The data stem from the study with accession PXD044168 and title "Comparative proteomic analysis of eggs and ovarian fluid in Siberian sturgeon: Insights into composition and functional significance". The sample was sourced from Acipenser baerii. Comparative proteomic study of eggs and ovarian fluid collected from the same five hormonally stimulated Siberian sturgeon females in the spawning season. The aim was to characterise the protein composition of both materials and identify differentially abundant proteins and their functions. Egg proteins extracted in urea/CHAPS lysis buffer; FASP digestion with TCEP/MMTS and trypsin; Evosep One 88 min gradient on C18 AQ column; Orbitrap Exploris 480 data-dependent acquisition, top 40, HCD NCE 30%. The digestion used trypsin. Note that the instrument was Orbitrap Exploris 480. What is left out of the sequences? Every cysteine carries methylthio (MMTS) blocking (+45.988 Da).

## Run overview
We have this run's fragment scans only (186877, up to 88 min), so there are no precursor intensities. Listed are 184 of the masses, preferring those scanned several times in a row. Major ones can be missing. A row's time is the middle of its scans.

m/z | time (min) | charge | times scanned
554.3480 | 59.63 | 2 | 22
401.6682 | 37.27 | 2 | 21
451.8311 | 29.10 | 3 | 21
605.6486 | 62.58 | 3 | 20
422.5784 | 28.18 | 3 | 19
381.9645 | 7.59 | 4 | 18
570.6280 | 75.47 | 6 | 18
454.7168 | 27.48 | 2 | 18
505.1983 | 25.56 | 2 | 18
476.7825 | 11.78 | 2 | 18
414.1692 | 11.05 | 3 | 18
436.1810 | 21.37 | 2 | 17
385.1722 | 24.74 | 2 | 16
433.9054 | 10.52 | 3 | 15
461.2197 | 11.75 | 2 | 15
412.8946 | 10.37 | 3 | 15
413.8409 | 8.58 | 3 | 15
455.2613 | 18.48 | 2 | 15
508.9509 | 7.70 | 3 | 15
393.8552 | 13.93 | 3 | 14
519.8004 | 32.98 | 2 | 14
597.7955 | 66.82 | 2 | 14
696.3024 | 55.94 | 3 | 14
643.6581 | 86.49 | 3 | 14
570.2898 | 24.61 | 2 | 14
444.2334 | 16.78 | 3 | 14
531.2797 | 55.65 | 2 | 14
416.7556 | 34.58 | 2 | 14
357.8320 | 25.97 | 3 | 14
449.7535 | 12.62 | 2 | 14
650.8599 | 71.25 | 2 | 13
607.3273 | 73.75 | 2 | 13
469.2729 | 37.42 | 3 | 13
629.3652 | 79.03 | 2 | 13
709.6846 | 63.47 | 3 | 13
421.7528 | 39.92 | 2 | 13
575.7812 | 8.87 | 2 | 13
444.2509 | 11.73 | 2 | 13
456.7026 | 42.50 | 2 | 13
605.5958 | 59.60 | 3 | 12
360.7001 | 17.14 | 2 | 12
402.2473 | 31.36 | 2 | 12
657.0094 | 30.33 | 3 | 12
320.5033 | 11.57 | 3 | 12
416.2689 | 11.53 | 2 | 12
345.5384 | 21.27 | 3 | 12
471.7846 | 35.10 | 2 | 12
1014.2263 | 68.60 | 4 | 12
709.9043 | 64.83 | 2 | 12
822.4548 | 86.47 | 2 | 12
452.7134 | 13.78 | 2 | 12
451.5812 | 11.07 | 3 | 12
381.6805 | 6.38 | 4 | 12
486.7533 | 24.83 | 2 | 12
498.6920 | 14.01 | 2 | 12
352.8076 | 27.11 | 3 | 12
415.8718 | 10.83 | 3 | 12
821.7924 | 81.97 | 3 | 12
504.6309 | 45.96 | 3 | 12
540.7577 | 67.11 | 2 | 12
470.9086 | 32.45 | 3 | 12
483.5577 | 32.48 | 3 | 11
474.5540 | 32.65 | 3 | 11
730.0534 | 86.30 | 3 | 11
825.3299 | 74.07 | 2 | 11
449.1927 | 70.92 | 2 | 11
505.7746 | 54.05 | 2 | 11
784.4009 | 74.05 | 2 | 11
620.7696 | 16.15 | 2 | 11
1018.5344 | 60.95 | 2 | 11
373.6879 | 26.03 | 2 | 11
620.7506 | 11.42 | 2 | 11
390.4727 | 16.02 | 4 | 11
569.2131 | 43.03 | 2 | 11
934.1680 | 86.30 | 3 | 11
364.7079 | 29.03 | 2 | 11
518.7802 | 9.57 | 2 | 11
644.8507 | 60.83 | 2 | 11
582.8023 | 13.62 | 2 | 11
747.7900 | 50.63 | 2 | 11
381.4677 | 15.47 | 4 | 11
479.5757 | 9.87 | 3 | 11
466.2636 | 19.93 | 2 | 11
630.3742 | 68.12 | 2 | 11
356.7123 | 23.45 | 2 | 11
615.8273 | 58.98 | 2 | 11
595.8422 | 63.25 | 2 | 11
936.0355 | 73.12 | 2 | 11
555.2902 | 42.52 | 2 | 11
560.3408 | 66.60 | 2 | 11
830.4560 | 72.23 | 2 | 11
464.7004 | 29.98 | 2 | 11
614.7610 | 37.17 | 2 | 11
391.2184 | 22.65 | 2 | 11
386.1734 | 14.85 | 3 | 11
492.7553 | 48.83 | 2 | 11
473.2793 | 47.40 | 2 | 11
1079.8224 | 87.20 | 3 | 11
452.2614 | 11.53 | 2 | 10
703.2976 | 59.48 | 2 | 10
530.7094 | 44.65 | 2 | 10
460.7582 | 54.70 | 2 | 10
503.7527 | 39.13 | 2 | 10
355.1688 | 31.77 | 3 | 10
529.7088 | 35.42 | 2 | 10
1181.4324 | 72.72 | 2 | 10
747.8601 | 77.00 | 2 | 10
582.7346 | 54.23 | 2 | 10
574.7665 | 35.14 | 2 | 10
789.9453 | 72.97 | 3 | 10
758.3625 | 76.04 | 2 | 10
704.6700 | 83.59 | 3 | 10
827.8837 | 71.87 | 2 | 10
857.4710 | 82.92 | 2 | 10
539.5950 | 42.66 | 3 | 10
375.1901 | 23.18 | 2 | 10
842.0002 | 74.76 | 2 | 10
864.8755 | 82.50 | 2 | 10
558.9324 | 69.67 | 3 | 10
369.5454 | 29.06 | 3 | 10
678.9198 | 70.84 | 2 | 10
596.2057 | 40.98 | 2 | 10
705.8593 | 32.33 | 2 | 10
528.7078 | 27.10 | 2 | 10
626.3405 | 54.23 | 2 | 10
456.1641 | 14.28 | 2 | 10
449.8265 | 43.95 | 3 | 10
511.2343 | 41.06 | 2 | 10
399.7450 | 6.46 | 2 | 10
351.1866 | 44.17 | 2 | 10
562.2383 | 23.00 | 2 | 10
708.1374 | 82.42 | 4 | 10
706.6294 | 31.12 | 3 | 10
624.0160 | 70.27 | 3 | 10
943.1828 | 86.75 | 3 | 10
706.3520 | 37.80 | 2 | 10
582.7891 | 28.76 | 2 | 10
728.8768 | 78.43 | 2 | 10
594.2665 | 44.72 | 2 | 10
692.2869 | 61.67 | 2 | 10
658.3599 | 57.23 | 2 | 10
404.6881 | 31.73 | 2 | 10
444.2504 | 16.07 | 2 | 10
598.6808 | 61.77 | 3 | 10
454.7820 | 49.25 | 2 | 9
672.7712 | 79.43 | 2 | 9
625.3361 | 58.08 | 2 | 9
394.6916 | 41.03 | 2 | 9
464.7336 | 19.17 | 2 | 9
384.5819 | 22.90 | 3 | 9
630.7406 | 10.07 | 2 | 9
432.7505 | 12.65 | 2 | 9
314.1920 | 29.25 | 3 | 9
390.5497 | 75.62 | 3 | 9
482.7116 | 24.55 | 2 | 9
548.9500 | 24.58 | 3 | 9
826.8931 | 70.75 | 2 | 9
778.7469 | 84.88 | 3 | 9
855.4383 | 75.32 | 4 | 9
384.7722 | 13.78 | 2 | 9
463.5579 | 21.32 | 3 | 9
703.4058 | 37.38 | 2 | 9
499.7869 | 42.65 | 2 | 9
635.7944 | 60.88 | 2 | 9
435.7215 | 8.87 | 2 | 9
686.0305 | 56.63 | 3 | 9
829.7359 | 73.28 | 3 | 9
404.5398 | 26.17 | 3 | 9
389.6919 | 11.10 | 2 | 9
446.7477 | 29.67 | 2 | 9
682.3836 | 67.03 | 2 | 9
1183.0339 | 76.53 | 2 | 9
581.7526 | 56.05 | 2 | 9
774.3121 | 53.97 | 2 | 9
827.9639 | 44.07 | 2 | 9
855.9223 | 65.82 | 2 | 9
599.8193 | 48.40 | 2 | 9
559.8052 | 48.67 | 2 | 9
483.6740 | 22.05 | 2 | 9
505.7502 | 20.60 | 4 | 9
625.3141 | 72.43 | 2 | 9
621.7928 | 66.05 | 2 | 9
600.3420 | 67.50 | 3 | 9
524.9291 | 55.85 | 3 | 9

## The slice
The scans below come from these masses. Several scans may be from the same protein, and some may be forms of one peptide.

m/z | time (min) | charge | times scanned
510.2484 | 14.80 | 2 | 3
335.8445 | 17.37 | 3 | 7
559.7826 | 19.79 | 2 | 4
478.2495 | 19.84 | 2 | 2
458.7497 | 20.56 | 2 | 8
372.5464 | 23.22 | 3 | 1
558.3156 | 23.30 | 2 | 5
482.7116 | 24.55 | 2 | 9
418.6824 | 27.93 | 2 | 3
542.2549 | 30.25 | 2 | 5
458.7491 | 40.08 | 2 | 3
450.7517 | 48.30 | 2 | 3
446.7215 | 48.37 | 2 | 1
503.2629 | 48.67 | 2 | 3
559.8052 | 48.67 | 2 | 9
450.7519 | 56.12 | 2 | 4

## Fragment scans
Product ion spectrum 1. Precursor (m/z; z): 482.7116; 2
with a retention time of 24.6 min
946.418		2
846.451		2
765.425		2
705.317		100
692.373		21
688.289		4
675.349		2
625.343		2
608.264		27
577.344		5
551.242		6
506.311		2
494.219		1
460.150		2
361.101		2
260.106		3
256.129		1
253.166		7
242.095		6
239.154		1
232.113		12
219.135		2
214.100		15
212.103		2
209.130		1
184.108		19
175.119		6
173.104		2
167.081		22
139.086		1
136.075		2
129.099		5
First choice: QMPGGCVAR (0.99)
Marked peaks: 175.119 is y1, 212.103 is internal-PGG, 232.113 is a2, 242.095 is b2-H2O, 260.106 is b2, 361.101 is internal-PGGC, 494.219 is y4, 551.242 is y5, 608.264 is y6, 688.289 is y7-NH3, 705.317 is y7

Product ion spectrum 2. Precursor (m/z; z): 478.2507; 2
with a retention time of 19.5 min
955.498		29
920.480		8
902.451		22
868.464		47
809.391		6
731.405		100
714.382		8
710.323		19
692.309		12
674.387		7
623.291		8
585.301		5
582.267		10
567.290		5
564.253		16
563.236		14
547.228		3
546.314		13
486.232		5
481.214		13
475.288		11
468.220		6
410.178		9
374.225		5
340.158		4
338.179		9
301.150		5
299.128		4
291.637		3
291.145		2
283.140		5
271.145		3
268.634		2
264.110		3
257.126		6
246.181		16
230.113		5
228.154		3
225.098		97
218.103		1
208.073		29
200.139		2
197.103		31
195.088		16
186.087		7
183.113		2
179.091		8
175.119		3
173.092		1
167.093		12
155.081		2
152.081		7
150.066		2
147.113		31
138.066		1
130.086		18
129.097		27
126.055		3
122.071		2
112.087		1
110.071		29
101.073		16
First choice: SHGQATQVK (0.99)
Marked peaks: 101.073 is imm(Q), 110.071 is imm(H), 130.086 is y1-NH3, 147.113 is y1, 155.081 is internal-AT-H2O, 167.093 is internal-HG-CO, 173.092 is internal-AT, 186.087 is internal-GQ, 195.088 is internal-HG, 197.103 is a2, 225.098 is b2, 230.113 is internal-TQ, 246.181 is y2, 257.126 is internal-GQA, 264.110 is b3-H2O, 283.140 is internal-QAT-H2O, 291.637 is b6^2, 301.150 is internal-QAT, 410.178 is b4, 475.288 is y4, 481.214 is b5, 564.253 is b6-H2O, 582.267 is b6, 674.387 is y6, 692.309 is b7-H2O, 710.323 is b7, 714.382 is y7-NH3, 731.405 is y7, 809.391 is b8, 868.464 is y8, 955.498 is p

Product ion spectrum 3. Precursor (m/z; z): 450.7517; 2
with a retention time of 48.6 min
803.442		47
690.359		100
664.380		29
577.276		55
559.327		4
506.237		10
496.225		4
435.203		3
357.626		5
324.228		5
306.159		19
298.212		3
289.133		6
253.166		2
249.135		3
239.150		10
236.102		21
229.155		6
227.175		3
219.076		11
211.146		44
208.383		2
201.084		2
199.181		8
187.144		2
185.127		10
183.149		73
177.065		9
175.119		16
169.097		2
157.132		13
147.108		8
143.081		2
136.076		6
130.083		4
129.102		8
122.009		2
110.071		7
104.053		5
First choice: PLLAAEMR (0.99)
Marked peaks: 104.053 is imm(M), 143.081 is internal-AA, 157.132 is internal-LA-CO, 175.119 is y1, 183.149 is a2, 185.127 is internal-LA, 199.181 is internal-LL-CO, 211.146 is b2, 227.175 is internal-LL, 289.133 is y2-NH3, 298.212 is internal-LLA, 306.159 is y2, 324.228 is b3, 435.203 is y3, 506.237 is y4, 577.276 is y5, 690.359 is y6, 803.442 is y7

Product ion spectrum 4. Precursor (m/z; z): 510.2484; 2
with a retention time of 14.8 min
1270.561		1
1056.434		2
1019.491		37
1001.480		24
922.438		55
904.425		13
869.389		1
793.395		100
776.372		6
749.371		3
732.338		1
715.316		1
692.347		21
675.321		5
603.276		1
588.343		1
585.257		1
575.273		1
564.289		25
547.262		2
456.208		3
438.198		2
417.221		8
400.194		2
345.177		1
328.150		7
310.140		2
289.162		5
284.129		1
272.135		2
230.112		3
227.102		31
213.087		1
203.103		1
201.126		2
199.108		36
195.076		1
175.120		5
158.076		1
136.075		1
First choice: PETQFQNR (0.99)
Marked peaks: 175.120 is y1, 199.108 is a2, 227.102 is b2, 230.112 is internal-TQ, 272.135 is y2-NH3, 289.162 is y2, 310.140 is b3-H2O, 328.150 is b3, 400.194 is y3-NH3, 417.221 is y3, 438.198 is b4-H2O, 456.208 is b4, 547.262 is y4-NH3, 564.289 is y4, 603.276 is b5, 675.321 is y5-NH3, 692.347 is y5, 776.372 is y6-NH3, 793.395 is y6, 904.425 is y7-H2O, 922.438 is y7, 1019.491 is p

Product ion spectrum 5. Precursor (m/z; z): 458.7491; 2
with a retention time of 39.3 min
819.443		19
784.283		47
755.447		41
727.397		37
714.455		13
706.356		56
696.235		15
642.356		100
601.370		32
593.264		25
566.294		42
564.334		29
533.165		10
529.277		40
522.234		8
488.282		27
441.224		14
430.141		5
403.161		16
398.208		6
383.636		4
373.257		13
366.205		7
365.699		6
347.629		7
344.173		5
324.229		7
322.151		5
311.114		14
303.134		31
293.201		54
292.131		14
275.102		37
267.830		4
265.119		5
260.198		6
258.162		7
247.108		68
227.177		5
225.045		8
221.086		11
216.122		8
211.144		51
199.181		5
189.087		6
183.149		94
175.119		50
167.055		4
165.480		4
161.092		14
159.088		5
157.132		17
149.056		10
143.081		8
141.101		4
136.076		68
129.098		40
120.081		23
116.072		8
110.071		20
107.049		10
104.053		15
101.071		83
Compared with scan 3, this peptide measures about 15.99 Da heavier. Recurring here: scan 3's b2, b3 and y1. Shifted by that mass: scan 3's y2 to 322.151, y4 to 522.234, y5 to 593.264, y6 to 706.356, y7 to 819.443.
First choice: PLLAAEM[Oxidation]R (0.99)
Marked peaks: 104.053 is imm(M), 175.119 is y1, 183.149 is a2, 211.144 is b2, 322.151 is y2, 324.229 is b3, 522.234 is y4, 529.277 is y5-CH4SO, 593.264 is y5, 642.356 is y6-CH4SO, 706.356 is y6, 819.443 is y7

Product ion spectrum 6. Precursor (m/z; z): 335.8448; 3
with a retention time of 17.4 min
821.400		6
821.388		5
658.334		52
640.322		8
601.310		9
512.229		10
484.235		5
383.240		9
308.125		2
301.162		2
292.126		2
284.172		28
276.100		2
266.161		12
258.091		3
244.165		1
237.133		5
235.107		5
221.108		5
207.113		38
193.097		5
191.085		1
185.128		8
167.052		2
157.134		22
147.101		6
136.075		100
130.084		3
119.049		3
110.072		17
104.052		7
First choice: LAYGSMVHK (0.99)
Marked peaks: 104.052 is imm(M), 110.072 is imm(H), 130.084 is y1-NH3, 136.075 is imm(Y), 157.134 is a2, 185.128 is b2, 207.113 is internal-AY-CO, 235.107 is internal-AY, 237.133 is internal-VH, 258.091 is internal-GSM-H2O, 266.161 is y2-H2O, 276.100 is internal-GSM, 284.172 is y2, 292.126 is internal-AYG, 301.162 is y5^2, 308.125 is internal-YGS, 383.240 is y3, 601.310 is y5, 640.322 is y6-H2O, 658.334 is y6, 821.400 is y7

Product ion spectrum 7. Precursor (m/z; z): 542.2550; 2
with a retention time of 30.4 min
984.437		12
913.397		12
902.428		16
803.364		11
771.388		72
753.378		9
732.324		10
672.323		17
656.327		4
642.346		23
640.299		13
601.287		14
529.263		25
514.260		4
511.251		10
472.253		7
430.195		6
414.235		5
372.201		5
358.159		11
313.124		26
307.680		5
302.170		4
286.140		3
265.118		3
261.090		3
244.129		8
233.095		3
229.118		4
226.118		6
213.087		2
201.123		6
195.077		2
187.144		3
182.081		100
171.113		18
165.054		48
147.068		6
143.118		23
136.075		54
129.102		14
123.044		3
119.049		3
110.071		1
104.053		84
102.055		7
First choice: VADKDIEMY (0.99)
Marked peaks: 102.055 is imm(E), 104.053 is imm(M), 136.075 is imm(Y), 143.118 is a2, 171.113 is b2, 182.081 is y1, 201.123 is internal-DI-CO, 229.118 is internal-DI, 233.095 is internal-EM-CO, 244.129 is internal-DK, 261.090 is internal-EM, 286.140 is b3, 313.124 is y2, 358.159 is internal-DIE, 414.235 is b4, 430.195 is internal-ADKD, 511.251 is b5-H2O, 529.263 is b5, 642.346 is b6, 753.378 is b7-H2O, 771.388 is b7, 902.428 is b8, 913.397 is y7, 984.437 is y8

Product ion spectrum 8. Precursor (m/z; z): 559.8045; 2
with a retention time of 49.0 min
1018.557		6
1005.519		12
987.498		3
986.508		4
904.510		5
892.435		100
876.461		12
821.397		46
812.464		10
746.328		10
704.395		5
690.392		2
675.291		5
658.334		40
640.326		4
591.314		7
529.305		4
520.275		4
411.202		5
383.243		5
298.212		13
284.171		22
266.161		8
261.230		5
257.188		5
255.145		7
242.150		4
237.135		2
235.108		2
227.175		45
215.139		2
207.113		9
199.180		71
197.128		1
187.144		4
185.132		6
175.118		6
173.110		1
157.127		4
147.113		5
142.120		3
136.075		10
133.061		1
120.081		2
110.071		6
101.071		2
Compared with scan 6, the neutral mass is about 113.08 Da heavier. Shared peaks include scan 6's y2, y3, y6 and y7. Moved by the same mass: that scan's b2 to 298.212 (b3 here).
First choice: LLAYGSMVHK (0.99)
Marked peaks: 110.071 is imm(H), 136.075 is imm(Y), 147.113 is y1, 199.180 is a2, 207.113 is internal-AY-CO, 227.175 is b2, 235.108 is internal-AY, 237.135 is internal-VH, 266.161 is y2-H2O, 284.171 is y2, 298.212 is b3, 383.243 is y3, 411.202 is y7^2, 640.326 is y6-H2O, 658.334 is y6, 821.397 is y7, 892.435 is y8, 1005.519 is y9

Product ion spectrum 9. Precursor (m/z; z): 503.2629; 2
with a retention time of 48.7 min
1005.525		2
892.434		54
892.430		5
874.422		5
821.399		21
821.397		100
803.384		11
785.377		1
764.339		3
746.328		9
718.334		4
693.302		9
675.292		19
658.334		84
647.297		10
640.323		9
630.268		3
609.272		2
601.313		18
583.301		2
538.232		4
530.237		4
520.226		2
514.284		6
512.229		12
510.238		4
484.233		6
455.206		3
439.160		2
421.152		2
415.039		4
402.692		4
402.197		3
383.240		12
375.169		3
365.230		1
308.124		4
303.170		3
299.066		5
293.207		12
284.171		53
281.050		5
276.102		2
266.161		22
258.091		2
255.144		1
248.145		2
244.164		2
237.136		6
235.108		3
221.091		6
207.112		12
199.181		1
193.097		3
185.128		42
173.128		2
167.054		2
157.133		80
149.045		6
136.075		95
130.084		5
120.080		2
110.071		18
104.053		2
The same neutral mass as scan 6, in a different charge state, but 31 min later. Shared peaks include scan 6's b2, y2, y3, y5, y6 and y7.
First choice: LAYGSMVHK (0.99)
Marked peaks: 104.053 is imm(M), 110.071 is imm(H), 130.084 is y1-NH3, 136.075 is imm(Y), 157.133 is a2, 185.128 is b2, 193.097 is internal-YG-CO, 207.112 is internal-AY-CO, 221.091 is internal-YG, 235.108 is internal-AY, 237.136 is internal-VH, 258.091 is internal-GSM-H2O, 266.161 is y2-H2O, 276.102 is internal-GSM, 284.171 is y2, 308.124 is internal-YGS, 365.230 is y3-H2O, 375.169 is internal-GSMV, 383.240 is y3, 402.197 is y7-H2O^2, 402.692 is y7-NH3^2, 455.206 is internal-SMVH, 514.284 is y4, 583.301 is y5-H2O, 601.313 is y5, 640.323 is y6-H2O, 658.334 is y6, 803.384 is y7-H2O, 821.397 is y7, 874.422 is y8-H2O, 892.434 is y8, 1005.525 is p

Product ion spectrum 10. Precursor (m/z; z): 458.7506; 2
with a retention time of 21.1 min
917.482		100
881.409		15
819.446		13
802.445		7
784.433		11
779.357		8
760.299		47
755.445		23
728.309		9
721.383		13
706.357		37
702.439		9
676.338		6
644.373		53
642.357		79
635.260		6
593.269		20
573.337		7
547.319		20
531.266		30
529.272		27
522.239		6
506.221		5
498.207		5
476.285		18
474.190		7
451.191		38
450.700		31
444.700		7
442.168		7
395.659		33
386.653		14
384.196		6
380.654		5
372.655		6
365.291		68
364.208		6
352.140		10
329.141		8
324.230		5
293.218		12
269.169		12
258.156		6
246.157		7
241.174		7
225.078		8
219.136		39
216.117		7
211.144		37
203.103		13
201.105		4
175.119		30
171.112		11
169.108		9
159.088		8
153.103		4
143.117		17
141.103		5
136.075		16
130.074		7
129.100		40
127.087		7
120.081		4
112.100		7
Same precursor as scan 5, but 18 min earlier. Recurring here: that scan's b2, b3, y1, y4, y5, y6 and y7.
First choice: PLLAAEM[Oxidation]R (0.99)
Marked peaks: 175.119 is y1, 211.144 is b2, 258.156 is y2-CH4SO, 324.230 is b3, 451.191 is y3, 522.239 is y4, 529.272 is y5-CH4SO, 593.269 is y5, 642.357 is y6-CH4SO, 706.357 is y6, 755.445 is y7-CH4SO, 819.446 is y7

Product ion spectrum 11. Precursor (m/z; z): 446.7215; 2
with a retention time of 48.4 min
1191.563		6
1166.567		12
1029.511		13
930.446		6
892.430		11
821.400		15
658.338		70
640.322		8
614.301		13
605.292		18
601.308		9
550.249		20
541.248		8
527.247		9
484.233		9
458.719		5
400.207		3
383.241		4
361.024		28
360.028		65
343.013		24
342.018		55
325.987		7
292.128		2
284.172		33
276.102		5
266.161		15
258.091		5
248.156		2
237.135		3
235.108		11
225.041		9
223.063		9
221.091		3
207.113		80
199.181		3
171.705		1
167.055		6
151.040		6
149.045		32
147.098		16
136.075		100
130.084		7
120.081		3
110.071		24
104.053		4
Relative to scan 9, the neutral mass is about 113.08 Da lighter. Shared peaks include that scan's y2, y3, y5, y6 and y7.
First choice: AYGSMVHK (0.98)
Marked peaks: 104.053 is imm(M), 110.071 is imm(H), 136.075 is imm(Y), 207.113 is a2, 221.091 is internal-YG, 235.108 is b2, 237.135 is internal-VH, 258.091 is internal-GSM-H2O, 266.161 is y2-H2O, 276.102 is internal-GSM, 284.172 is y2, 292.128 is b3, 383.241 is y3, 601.308 is y5, 640.322 is y6-H2O, 658.338 is y6, 821.400 is y7, 892.430 is p

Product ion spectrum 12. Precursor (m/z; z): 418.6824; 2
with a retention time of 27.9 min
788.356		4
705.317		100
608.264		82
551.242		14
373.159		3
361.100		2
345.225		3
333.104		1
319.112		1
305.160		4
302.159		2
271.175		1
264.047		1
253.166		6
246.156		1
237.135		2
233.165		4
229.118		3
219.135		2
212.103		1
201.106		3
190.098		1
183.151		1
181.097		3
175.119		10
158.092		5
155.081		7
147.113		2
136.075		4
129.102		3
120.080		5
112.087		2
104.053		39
Relative to scan 1, the neutral mass is about 128.06 Da lighter. The peaks in common include that scan's y1, y5, y6 and y7.
First choice: MPGGCVAR (0.99)
Marked peaks: 104.053 is imm(M), 112.087 is imm(R-NH3), 155.081 is internal-PG, 158.092 is y1-NH3, 175.119 is y1, 201.106 is a2, 212.103 is internal-PGG, 246.156 is y2, 264.047 is internal-GGC, 345.225 is y3, 361.100 is internal-PGGC, 551.242 is y5, 608.264 is y6, 705.317 is y7

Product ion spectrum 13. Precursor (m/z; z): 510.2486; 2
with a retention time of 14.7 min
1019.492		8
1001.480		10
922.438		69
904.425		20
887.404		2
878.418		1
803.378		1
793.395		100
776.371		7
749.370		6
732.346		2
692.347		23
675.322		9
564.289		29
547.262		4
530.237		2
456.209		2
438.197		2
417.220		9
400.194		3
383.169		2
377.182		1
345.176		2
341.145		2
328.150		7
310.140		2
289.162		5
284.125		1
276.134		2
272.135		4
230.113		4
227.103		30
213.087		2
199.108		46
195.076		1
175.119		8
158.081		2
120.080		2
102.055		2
The same precursor as scan 4 and at about the same time. Recurring here: scan 4's b4, y1, y2, y3, y4, y5, y6 and y7.
First choice: PETQFQNR (0.99)
Marked peaks: 102.055 is imm(E), 120.080 is imm(F), 175.119 is y1, 199.108 is a2, 227.103 is b2, 230.113 is internal-TQ, 272.135 is y2-NH3, 276.134 is internal-QF, 289.162 is y2, 310.140 is b3-H2O, 328.150 is b3, 377.182 is internal-TQF, 400.194 is y3-NH3, 417.220 is y3, 438.197 is b4-H2O, 456.209 is b4, 547.262 is y4-NH3, 564.289 is y4, 675.322 is y5-NH3, 692.347 is y5, 776.371 is y6-NH3, 793.395 is y6, 904.425 is y7-H2O, 922.438 is y7, 1019.492 is p

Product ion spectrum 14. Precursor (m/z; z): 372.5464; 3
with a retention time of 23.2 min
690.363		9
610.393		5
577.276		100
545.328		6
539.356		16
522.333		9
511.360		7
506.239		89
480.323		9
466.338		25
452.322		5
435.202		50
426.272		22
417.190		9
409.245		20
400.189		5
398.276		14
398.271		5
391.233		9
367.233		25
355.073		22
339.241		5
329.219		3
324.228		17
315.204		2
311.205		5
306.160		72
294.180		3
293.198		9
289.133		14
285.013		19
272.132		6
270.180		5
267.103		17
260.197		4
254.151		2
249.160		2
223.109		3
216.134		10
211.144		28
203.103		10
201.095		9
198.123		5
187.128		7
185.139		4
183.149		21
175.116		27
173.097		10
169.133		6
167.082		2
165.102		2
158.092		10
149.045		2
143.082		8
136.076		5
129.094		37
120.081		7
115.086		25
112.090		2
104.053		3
Relative to scan 3, the neutral mass is about 215.13 Da heavier. Shared peaks include that scan's y1, y2, y3, y4, y5 and y6. Moved by the same mass: scan 3's b2 to 426.272 (b4 here), b3 to 539.356 (b5 here).
First choice: SKPLLAAEMR (0.99)
Marked peaks: 104.053 is imm(M), 115.086 is internal-AA-CO, 143.082 is internal-AA, 158.092 is y1-NH3, 175.116 is y1, 183.149 is internal-PL-CO, 198.123 is b2-H2O, 211.144 is internal-PL, 216.134 is b2, 270.180 is b5^2, 289.133 is y2-NH3, 306.160 is y2, 324.228 is internal-PLL, 339.241 is internal-KPL, 398.276 is a4, 409.245 is b4-NH3, 417.190 is y3-H2O, 426.272 is b4, 435.202 is y3, 452.322 is internal-KPLL, 506.239 is y4, 511.360 is a5, 522.333 is b5-NH3, 539.356 is b5, 577.276 is y5, 610.393 is b6, 690.363 is y6

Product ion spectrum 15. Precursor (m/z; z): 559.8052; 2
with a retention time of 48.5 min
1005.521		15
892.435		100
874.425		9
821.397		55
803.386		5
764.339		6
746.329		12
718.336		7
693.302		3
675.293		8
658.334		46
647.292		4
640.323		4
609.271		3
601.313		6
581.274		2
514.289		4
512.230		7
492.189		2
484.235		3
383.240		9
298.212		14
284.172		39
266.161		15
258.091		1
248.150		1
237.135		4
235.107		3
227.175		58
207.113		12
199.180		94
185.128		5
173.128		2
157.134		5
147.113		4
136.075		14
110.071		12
Same precursor as scan 8 and at about the same time. Shared peaks include that scan's b3, y1, y2, y3, y6, y7, y8 and y9.
First choice: LLAYGSMVHK (0.99)
Marked peaks: 110.071 is imm(H), 136.075 is imm(Y), 147.113 is y1, 157.134 is internal-LA-CO, 185.128 is internal-LA, 199.180 is a2, 207.113 is internal-AY-CO, 227.175 is b2, 235.107 is internal-AY, 237.135 is internal-VH, 266.161 is y2-H2O, 284.172 is y2, 298.212 is b3, 383.240 is y3, 601.313 is y5, 640.323 is y6-H2O, 658.334 is y6, 803.386 is y7-H2O, 821.397 is y7, 874.425 is y8-H2O, 892.435 is y8, 1005.521 is y9

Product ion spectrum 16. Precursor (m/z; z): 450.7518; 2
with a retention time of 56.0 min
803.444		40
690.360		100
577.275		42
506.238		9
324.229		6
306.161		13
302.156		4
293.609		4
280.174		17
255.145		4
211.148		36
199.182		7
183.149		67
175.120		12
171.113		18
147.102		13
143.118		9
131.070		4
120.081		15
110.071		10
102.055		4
Same precursor as scan 3, but 7 min later. Shared peaks include that scan's b2, b3, y1, y2, y4, y5, y6 and y7.
First choice: PLLAAEMR (0.99)
Marked peaks: 102.055 is imm(E), 175.120 is y1, 183.149 is a2, 211.148 is b2, 306.161 is y2, 324.229 is b3, 506.238 is y4, 577.275 is y5, 690.360 is y6, 803.444 is y7

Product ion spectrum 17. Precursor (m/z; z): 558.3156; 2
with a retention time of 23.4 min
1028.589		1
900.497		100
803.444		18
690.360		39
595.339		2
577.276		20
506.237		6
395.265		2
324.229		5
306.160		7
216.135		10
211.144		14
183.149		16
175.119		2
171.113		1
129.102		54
The same neutral mass as scan 14, in a different charge state and at about the same time. Shared peaks include that scan's b2, y1, y2, y4, y5 and y6.
First choice: SKPLLAAEMR (0.99)
Marked peaks: 175.119 is y1, 183.149 is internal-PL-CO, 211.144 is internal-PL, 216.135 is b2, 306.160 is y2, 324.229 is internal-PLL, 395.265 is internal-PLLA, 506.237 is y4, 577.276 is y5, 690.360 is y6, 803.444 is y7, 900.497 is y8, 1028.589 is y9

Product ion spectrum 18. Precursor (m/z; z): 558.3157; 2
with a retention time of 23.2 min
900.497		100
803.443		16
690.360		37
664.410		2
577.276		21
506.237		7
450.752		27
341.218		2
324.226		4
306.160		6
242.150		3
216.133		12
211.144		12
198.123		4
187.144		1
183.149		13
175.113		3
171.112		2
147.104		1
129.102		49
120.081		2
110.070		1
Same precursor as scan 17 and at about the same time. Shared peaks include scan 17's b2, y2, y4, y5, y6, y7 and y8.
First choice: SKPLLAAEMR (0.99)
Marked peaks: 183.149 is internal-PL-CO, 198.123 is b2-H2O, 211.144 is internal-PL, 216.133 is b2, 306.160 is y2, 324.226 is internal-PLL, 341.218 is b7^2, 450.752 is y8^2, 506.237 is y4, 577.276 is y5, 690.360 is y6, 803.443 is y7, 900.497 is y8

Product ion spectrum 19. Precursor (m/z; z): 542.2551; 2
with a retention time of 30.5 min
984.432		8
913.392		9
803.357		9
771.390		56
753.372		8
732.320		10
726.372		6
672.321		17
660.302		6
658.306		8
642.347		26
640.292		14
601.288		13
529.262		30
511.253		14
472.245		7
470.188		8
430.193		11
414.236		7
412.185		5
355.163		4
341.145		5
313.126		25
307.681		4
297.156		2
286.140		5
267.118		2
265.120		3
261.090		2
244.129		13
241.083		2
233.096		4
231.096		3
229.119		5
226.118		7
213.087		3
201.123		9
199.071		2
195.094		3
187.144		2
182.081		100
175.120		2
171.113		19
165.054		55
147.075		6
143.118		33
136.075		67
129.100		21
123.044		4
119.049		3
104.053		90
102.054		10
Same precursor as scan 7 and at about the same time. Shared peaks include scan 7's b4, b5, b6, b7, y1, y2, y7 and y8.
First choice: VADKDIEMY (0.99)
Marked peaks: 102.054 is imm(E), 104.053 is imm(M), 136.075 is imm(Y), 143.118 is a2, 171.113 is b2, 182.081 is y1, 201.123 is internal-DI-CO, 229.119 is internal-DI, 233.096 is internal-EM-CO, 244.129 is internal-DK, 261.090 is internal-EM, 286.140 is b3, 313.126 is y2, 414.236 is b4, 430.193 is internal-ADKD, 511.253 is b5-H2O, 529.262 is b5, 642.347 is b6, 753.372 is b7-H2O, 771.390 is b7, 913.392 is y7, 984.432 is y8

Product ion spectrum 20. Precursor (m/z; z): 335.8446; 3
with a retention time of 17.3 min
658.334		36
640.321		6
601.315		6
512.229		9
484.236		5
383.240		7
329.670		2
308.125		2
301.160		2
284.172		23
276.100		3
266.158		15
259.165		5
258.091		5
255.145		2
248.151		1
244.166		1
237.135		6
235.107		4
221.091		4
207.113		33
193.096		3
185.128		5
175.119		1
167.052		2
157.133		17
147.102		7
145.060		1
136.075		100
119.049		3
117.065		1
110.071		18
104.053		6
The same precursor as scan 6 and at about the same time. Recurring here: that scan's b2, y2, y3, y5, y5^2 and y6.
First choice: LAYGSMVHK (0.99)
Marked peaks: 104.053 is imm(M), 110.071 is imm(H), 117.065 is internal-GS-CO, 136.075 is imm(Y), 145.060 is internal-GS, 157.133 is a2, 185.128 is b2, 193.096 is internal-YG-CO, 207.113 is internal-AY-CO, 221.091 is internal-YG, 235.107 is internal-AY, 237.135 is internal-VH, 258.091 is internal-GSM-H2O, 276.100 is internal-GSM, 284.172 is y2, 301.160 is y5^2, 308.125 is internal-YGS, 329.670 is y6^2, 383.240 is y3, 601.315 is y5, 640.321 is y6-H2O, 658.334 is y6

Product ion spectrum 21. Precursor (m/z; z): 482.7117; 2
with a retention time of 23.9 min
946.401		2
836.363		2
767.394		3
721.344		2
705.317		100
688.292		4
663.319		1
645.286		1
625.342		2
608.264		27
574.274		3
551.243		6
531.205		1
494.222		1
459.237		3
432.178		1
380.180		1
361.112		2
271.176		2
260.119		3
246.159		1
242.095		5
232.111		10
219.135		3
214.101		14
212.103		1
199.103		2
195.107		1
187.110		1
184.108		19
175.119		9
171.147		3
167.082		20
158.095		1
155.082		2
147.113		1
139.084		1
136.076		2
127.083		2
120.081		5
The same precursor as scan 1. The peaks in common include scan 1's y1, y4, y5, y6 and y7.
First choice: QMPGGCVAR (0.99)
Marked peaks: 155.082 is internal-PG, 158.095 is y1-NH3, 175.119 is y1, 212.103 is internal-PGG, 232.111 is a2, 242.095 is b2-H2O, 246.159 is y2, 494.222 is y4, 531.205 is internal-PGGCVA, 551.243 is y5, 608.264 is y6, 688.292 is y7-NH3, 705.317 is y7, 836.363 is y8

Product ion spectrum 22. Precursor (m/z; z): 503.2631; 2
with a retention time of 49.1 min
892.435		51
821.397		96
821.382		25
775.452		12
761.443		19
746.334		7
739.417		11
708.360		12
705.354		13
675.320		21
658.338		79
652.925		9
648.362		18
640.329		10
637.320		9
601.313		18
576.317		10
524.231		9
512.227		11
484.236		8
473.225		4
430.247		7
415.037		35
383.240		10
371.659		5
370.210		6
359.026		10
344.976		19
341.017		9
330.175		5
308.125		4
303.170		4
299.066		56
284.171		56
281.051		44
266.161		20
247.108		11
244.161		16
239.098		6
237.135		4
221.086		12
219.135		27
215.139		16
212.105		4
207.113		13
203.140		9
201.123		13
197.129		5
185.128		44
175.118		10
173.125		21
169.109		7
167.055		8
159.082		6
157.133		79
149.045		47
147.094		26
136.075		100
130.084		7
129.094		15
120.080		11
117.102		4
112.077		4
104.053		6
Same neutral mass as scan 20, in a different charge state, but 32 min later. Shared peaks include that scan's b2, y2, y3, y5 and y6.
First choice: LAYGSMVHK (0.99)
Marked peaks: 104.053 is imm(M), 136.075 is imm(Y), 157.133 is a2, 185.128 is b2, 237.135 is internal-VH, 266.161 is y2-H2O, 284.171 is y2, 308.125 is internal-YGS, 383.240 is y3, 601.313 is y5, 640.329 is y6-H2O, 658.338 is y6, 821.397 is y7, 892.435 is y8

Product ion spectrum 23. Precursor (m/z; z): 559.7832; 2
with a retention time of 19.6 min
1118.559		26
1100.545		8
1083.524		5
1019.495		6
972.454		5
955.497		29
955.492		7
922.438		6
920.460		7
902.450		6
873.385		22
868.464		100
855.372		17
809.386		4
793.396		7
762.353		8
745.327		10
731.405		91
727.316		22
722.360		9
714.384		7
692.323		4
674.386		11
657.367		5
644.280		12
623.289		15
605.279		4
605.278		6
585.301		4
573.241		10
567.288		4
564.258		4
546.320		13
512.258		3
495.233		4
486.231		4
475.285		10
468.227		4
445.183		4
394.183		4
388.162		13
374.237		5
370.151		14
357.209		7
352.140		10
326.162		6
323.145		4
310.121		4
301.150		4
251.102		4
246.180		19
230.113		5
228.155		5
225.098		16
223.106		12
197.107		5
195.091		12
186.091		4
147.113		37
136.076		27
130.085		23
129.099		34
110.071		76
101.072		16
Relative to scan 2, the neutral mass is about 163.06 Da heavier. Recurring here: scan 2's y1, y2, y4, y6, y7 and y8. Shifted by that mass: scan 2's b2 to 388.162 (b3 here), b4 to 573.241 (b5 here), b5 to 644.280 (b6 here), b6 to 745.327 (b7 here), b7 to 873.385 (b8 here).
First choice: YSHGQATQVK (0.99)
Marked peaks: 101.072 is imm(Q), 110.071 is imm(H), 130.085 is y1-NH3, 136.076 is imm(Y), 147.113 is y1, 223.106 is a2, 225.098 is internal-SH, 230.113 is internal-TQ, 246.180 is y2, 251.102 is b2, 301.150 is internal-QAT, 323.145 is internal-HGQ, 357.209 is y3-NH3, 370.151 is b3-H2O, 374.237 is y3, 388.162 is b3, 394.183 is internal-HGQA, 445.183 is b4, 475.285 is y4, 546.320 is y5, 573.241 is b5, 644.280 is b6, 674.386 is y6, 714.384 is y7-NH3, 727.316 is b7-H2O, 731.405 is y7, 745.327 is b7, 855.372 is b8-H2O, 868.464 is y8, 873.385 is b8, 955.497 is y9, 972.454 is b9, 1118.559 is p

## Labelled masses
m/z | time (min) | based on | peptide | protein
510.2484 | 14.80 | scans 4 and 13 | PETQFQNR | a variant or close relative of Vitellogenin-like (A0AAD8G1Q3)
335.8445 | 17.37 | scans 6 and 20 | LAYGSMVHK | a variant or close relative of Vitellogenin-like (A0AAD8G1Q3)
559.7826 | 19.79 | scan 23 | YSHGQATQVK | a variant or close relative of Vitellogenin-like (A0AAD8G1Q3)
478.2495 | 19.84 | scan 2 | SHGQATQVK | a variant or close relative of Vitellogenin-like (A0AAD8G1Q3)
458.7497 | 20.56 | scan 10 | PLLAAEM[Oxidation]R | a variant or close relative of Vitellogenin-like (A0AAD8G1Q3)
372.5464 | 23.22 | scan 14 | SKPLLAAEMR | a variant or close relative of Vitellogenin-like (A0AAD8G1Q3)
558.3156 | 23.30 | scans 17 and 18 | SKPLLAAEMR | a variant or close relative of Vitellogenin-like (A0AAD8G1Q3)
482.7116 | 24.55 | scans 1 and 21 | QMPGGCVAR | a variant or close relative of Vitellogenin-like (A0AAD8G1Q3)
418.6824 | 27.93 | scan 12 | MPGGCVAR | a variant or close relative of Vitellogenin-like (A0AAD8G1Q3)
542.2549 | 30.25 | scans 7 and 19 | VADKDIEMY | a variant or close relative of Vitellogenin-like (A0AAD8G1Q3)
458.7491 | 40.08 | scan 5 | PLLAAEM[Oxidation]R | a variant or close relative of Vitellogenin-like (A0AAD8G1Q3)
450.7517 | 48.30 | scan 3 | PLLAAEMR | a variant or close relative of Vitellogenin-like (A0AAD8G1Q3)
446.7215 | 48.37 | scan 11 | AYGSMVHK | a variant or close relative of Vitellogenin-like (A0AAD8G1Q3)
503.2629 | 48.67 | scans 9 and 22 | LAYGSMVHK | a variant or close relative of Vitellogenin-like (A0AAD8G1Q3)
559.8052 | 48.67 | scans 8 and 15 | LLAYGSMVHK | a variant or close relative of Vitellogenin-like (A0AAD8G1Q3)
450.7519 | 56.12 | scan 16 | PLLAAEMR | a variant or close relative of Vitellogenin-like (A0AAD8G1Q3)

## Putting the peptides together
- Scans 1, 2, 3, 4, 5, 6, 7, 8, 9, 10, 11, 12, 13, 14, 15, 16, 17, 18, 19, 20, 21, 22 and 23: 11 peptides of Vitellogenin-like (AOXY_G13922, A0AAD8G1Q3, Acipenser oxyrinchus) or of its close relatives.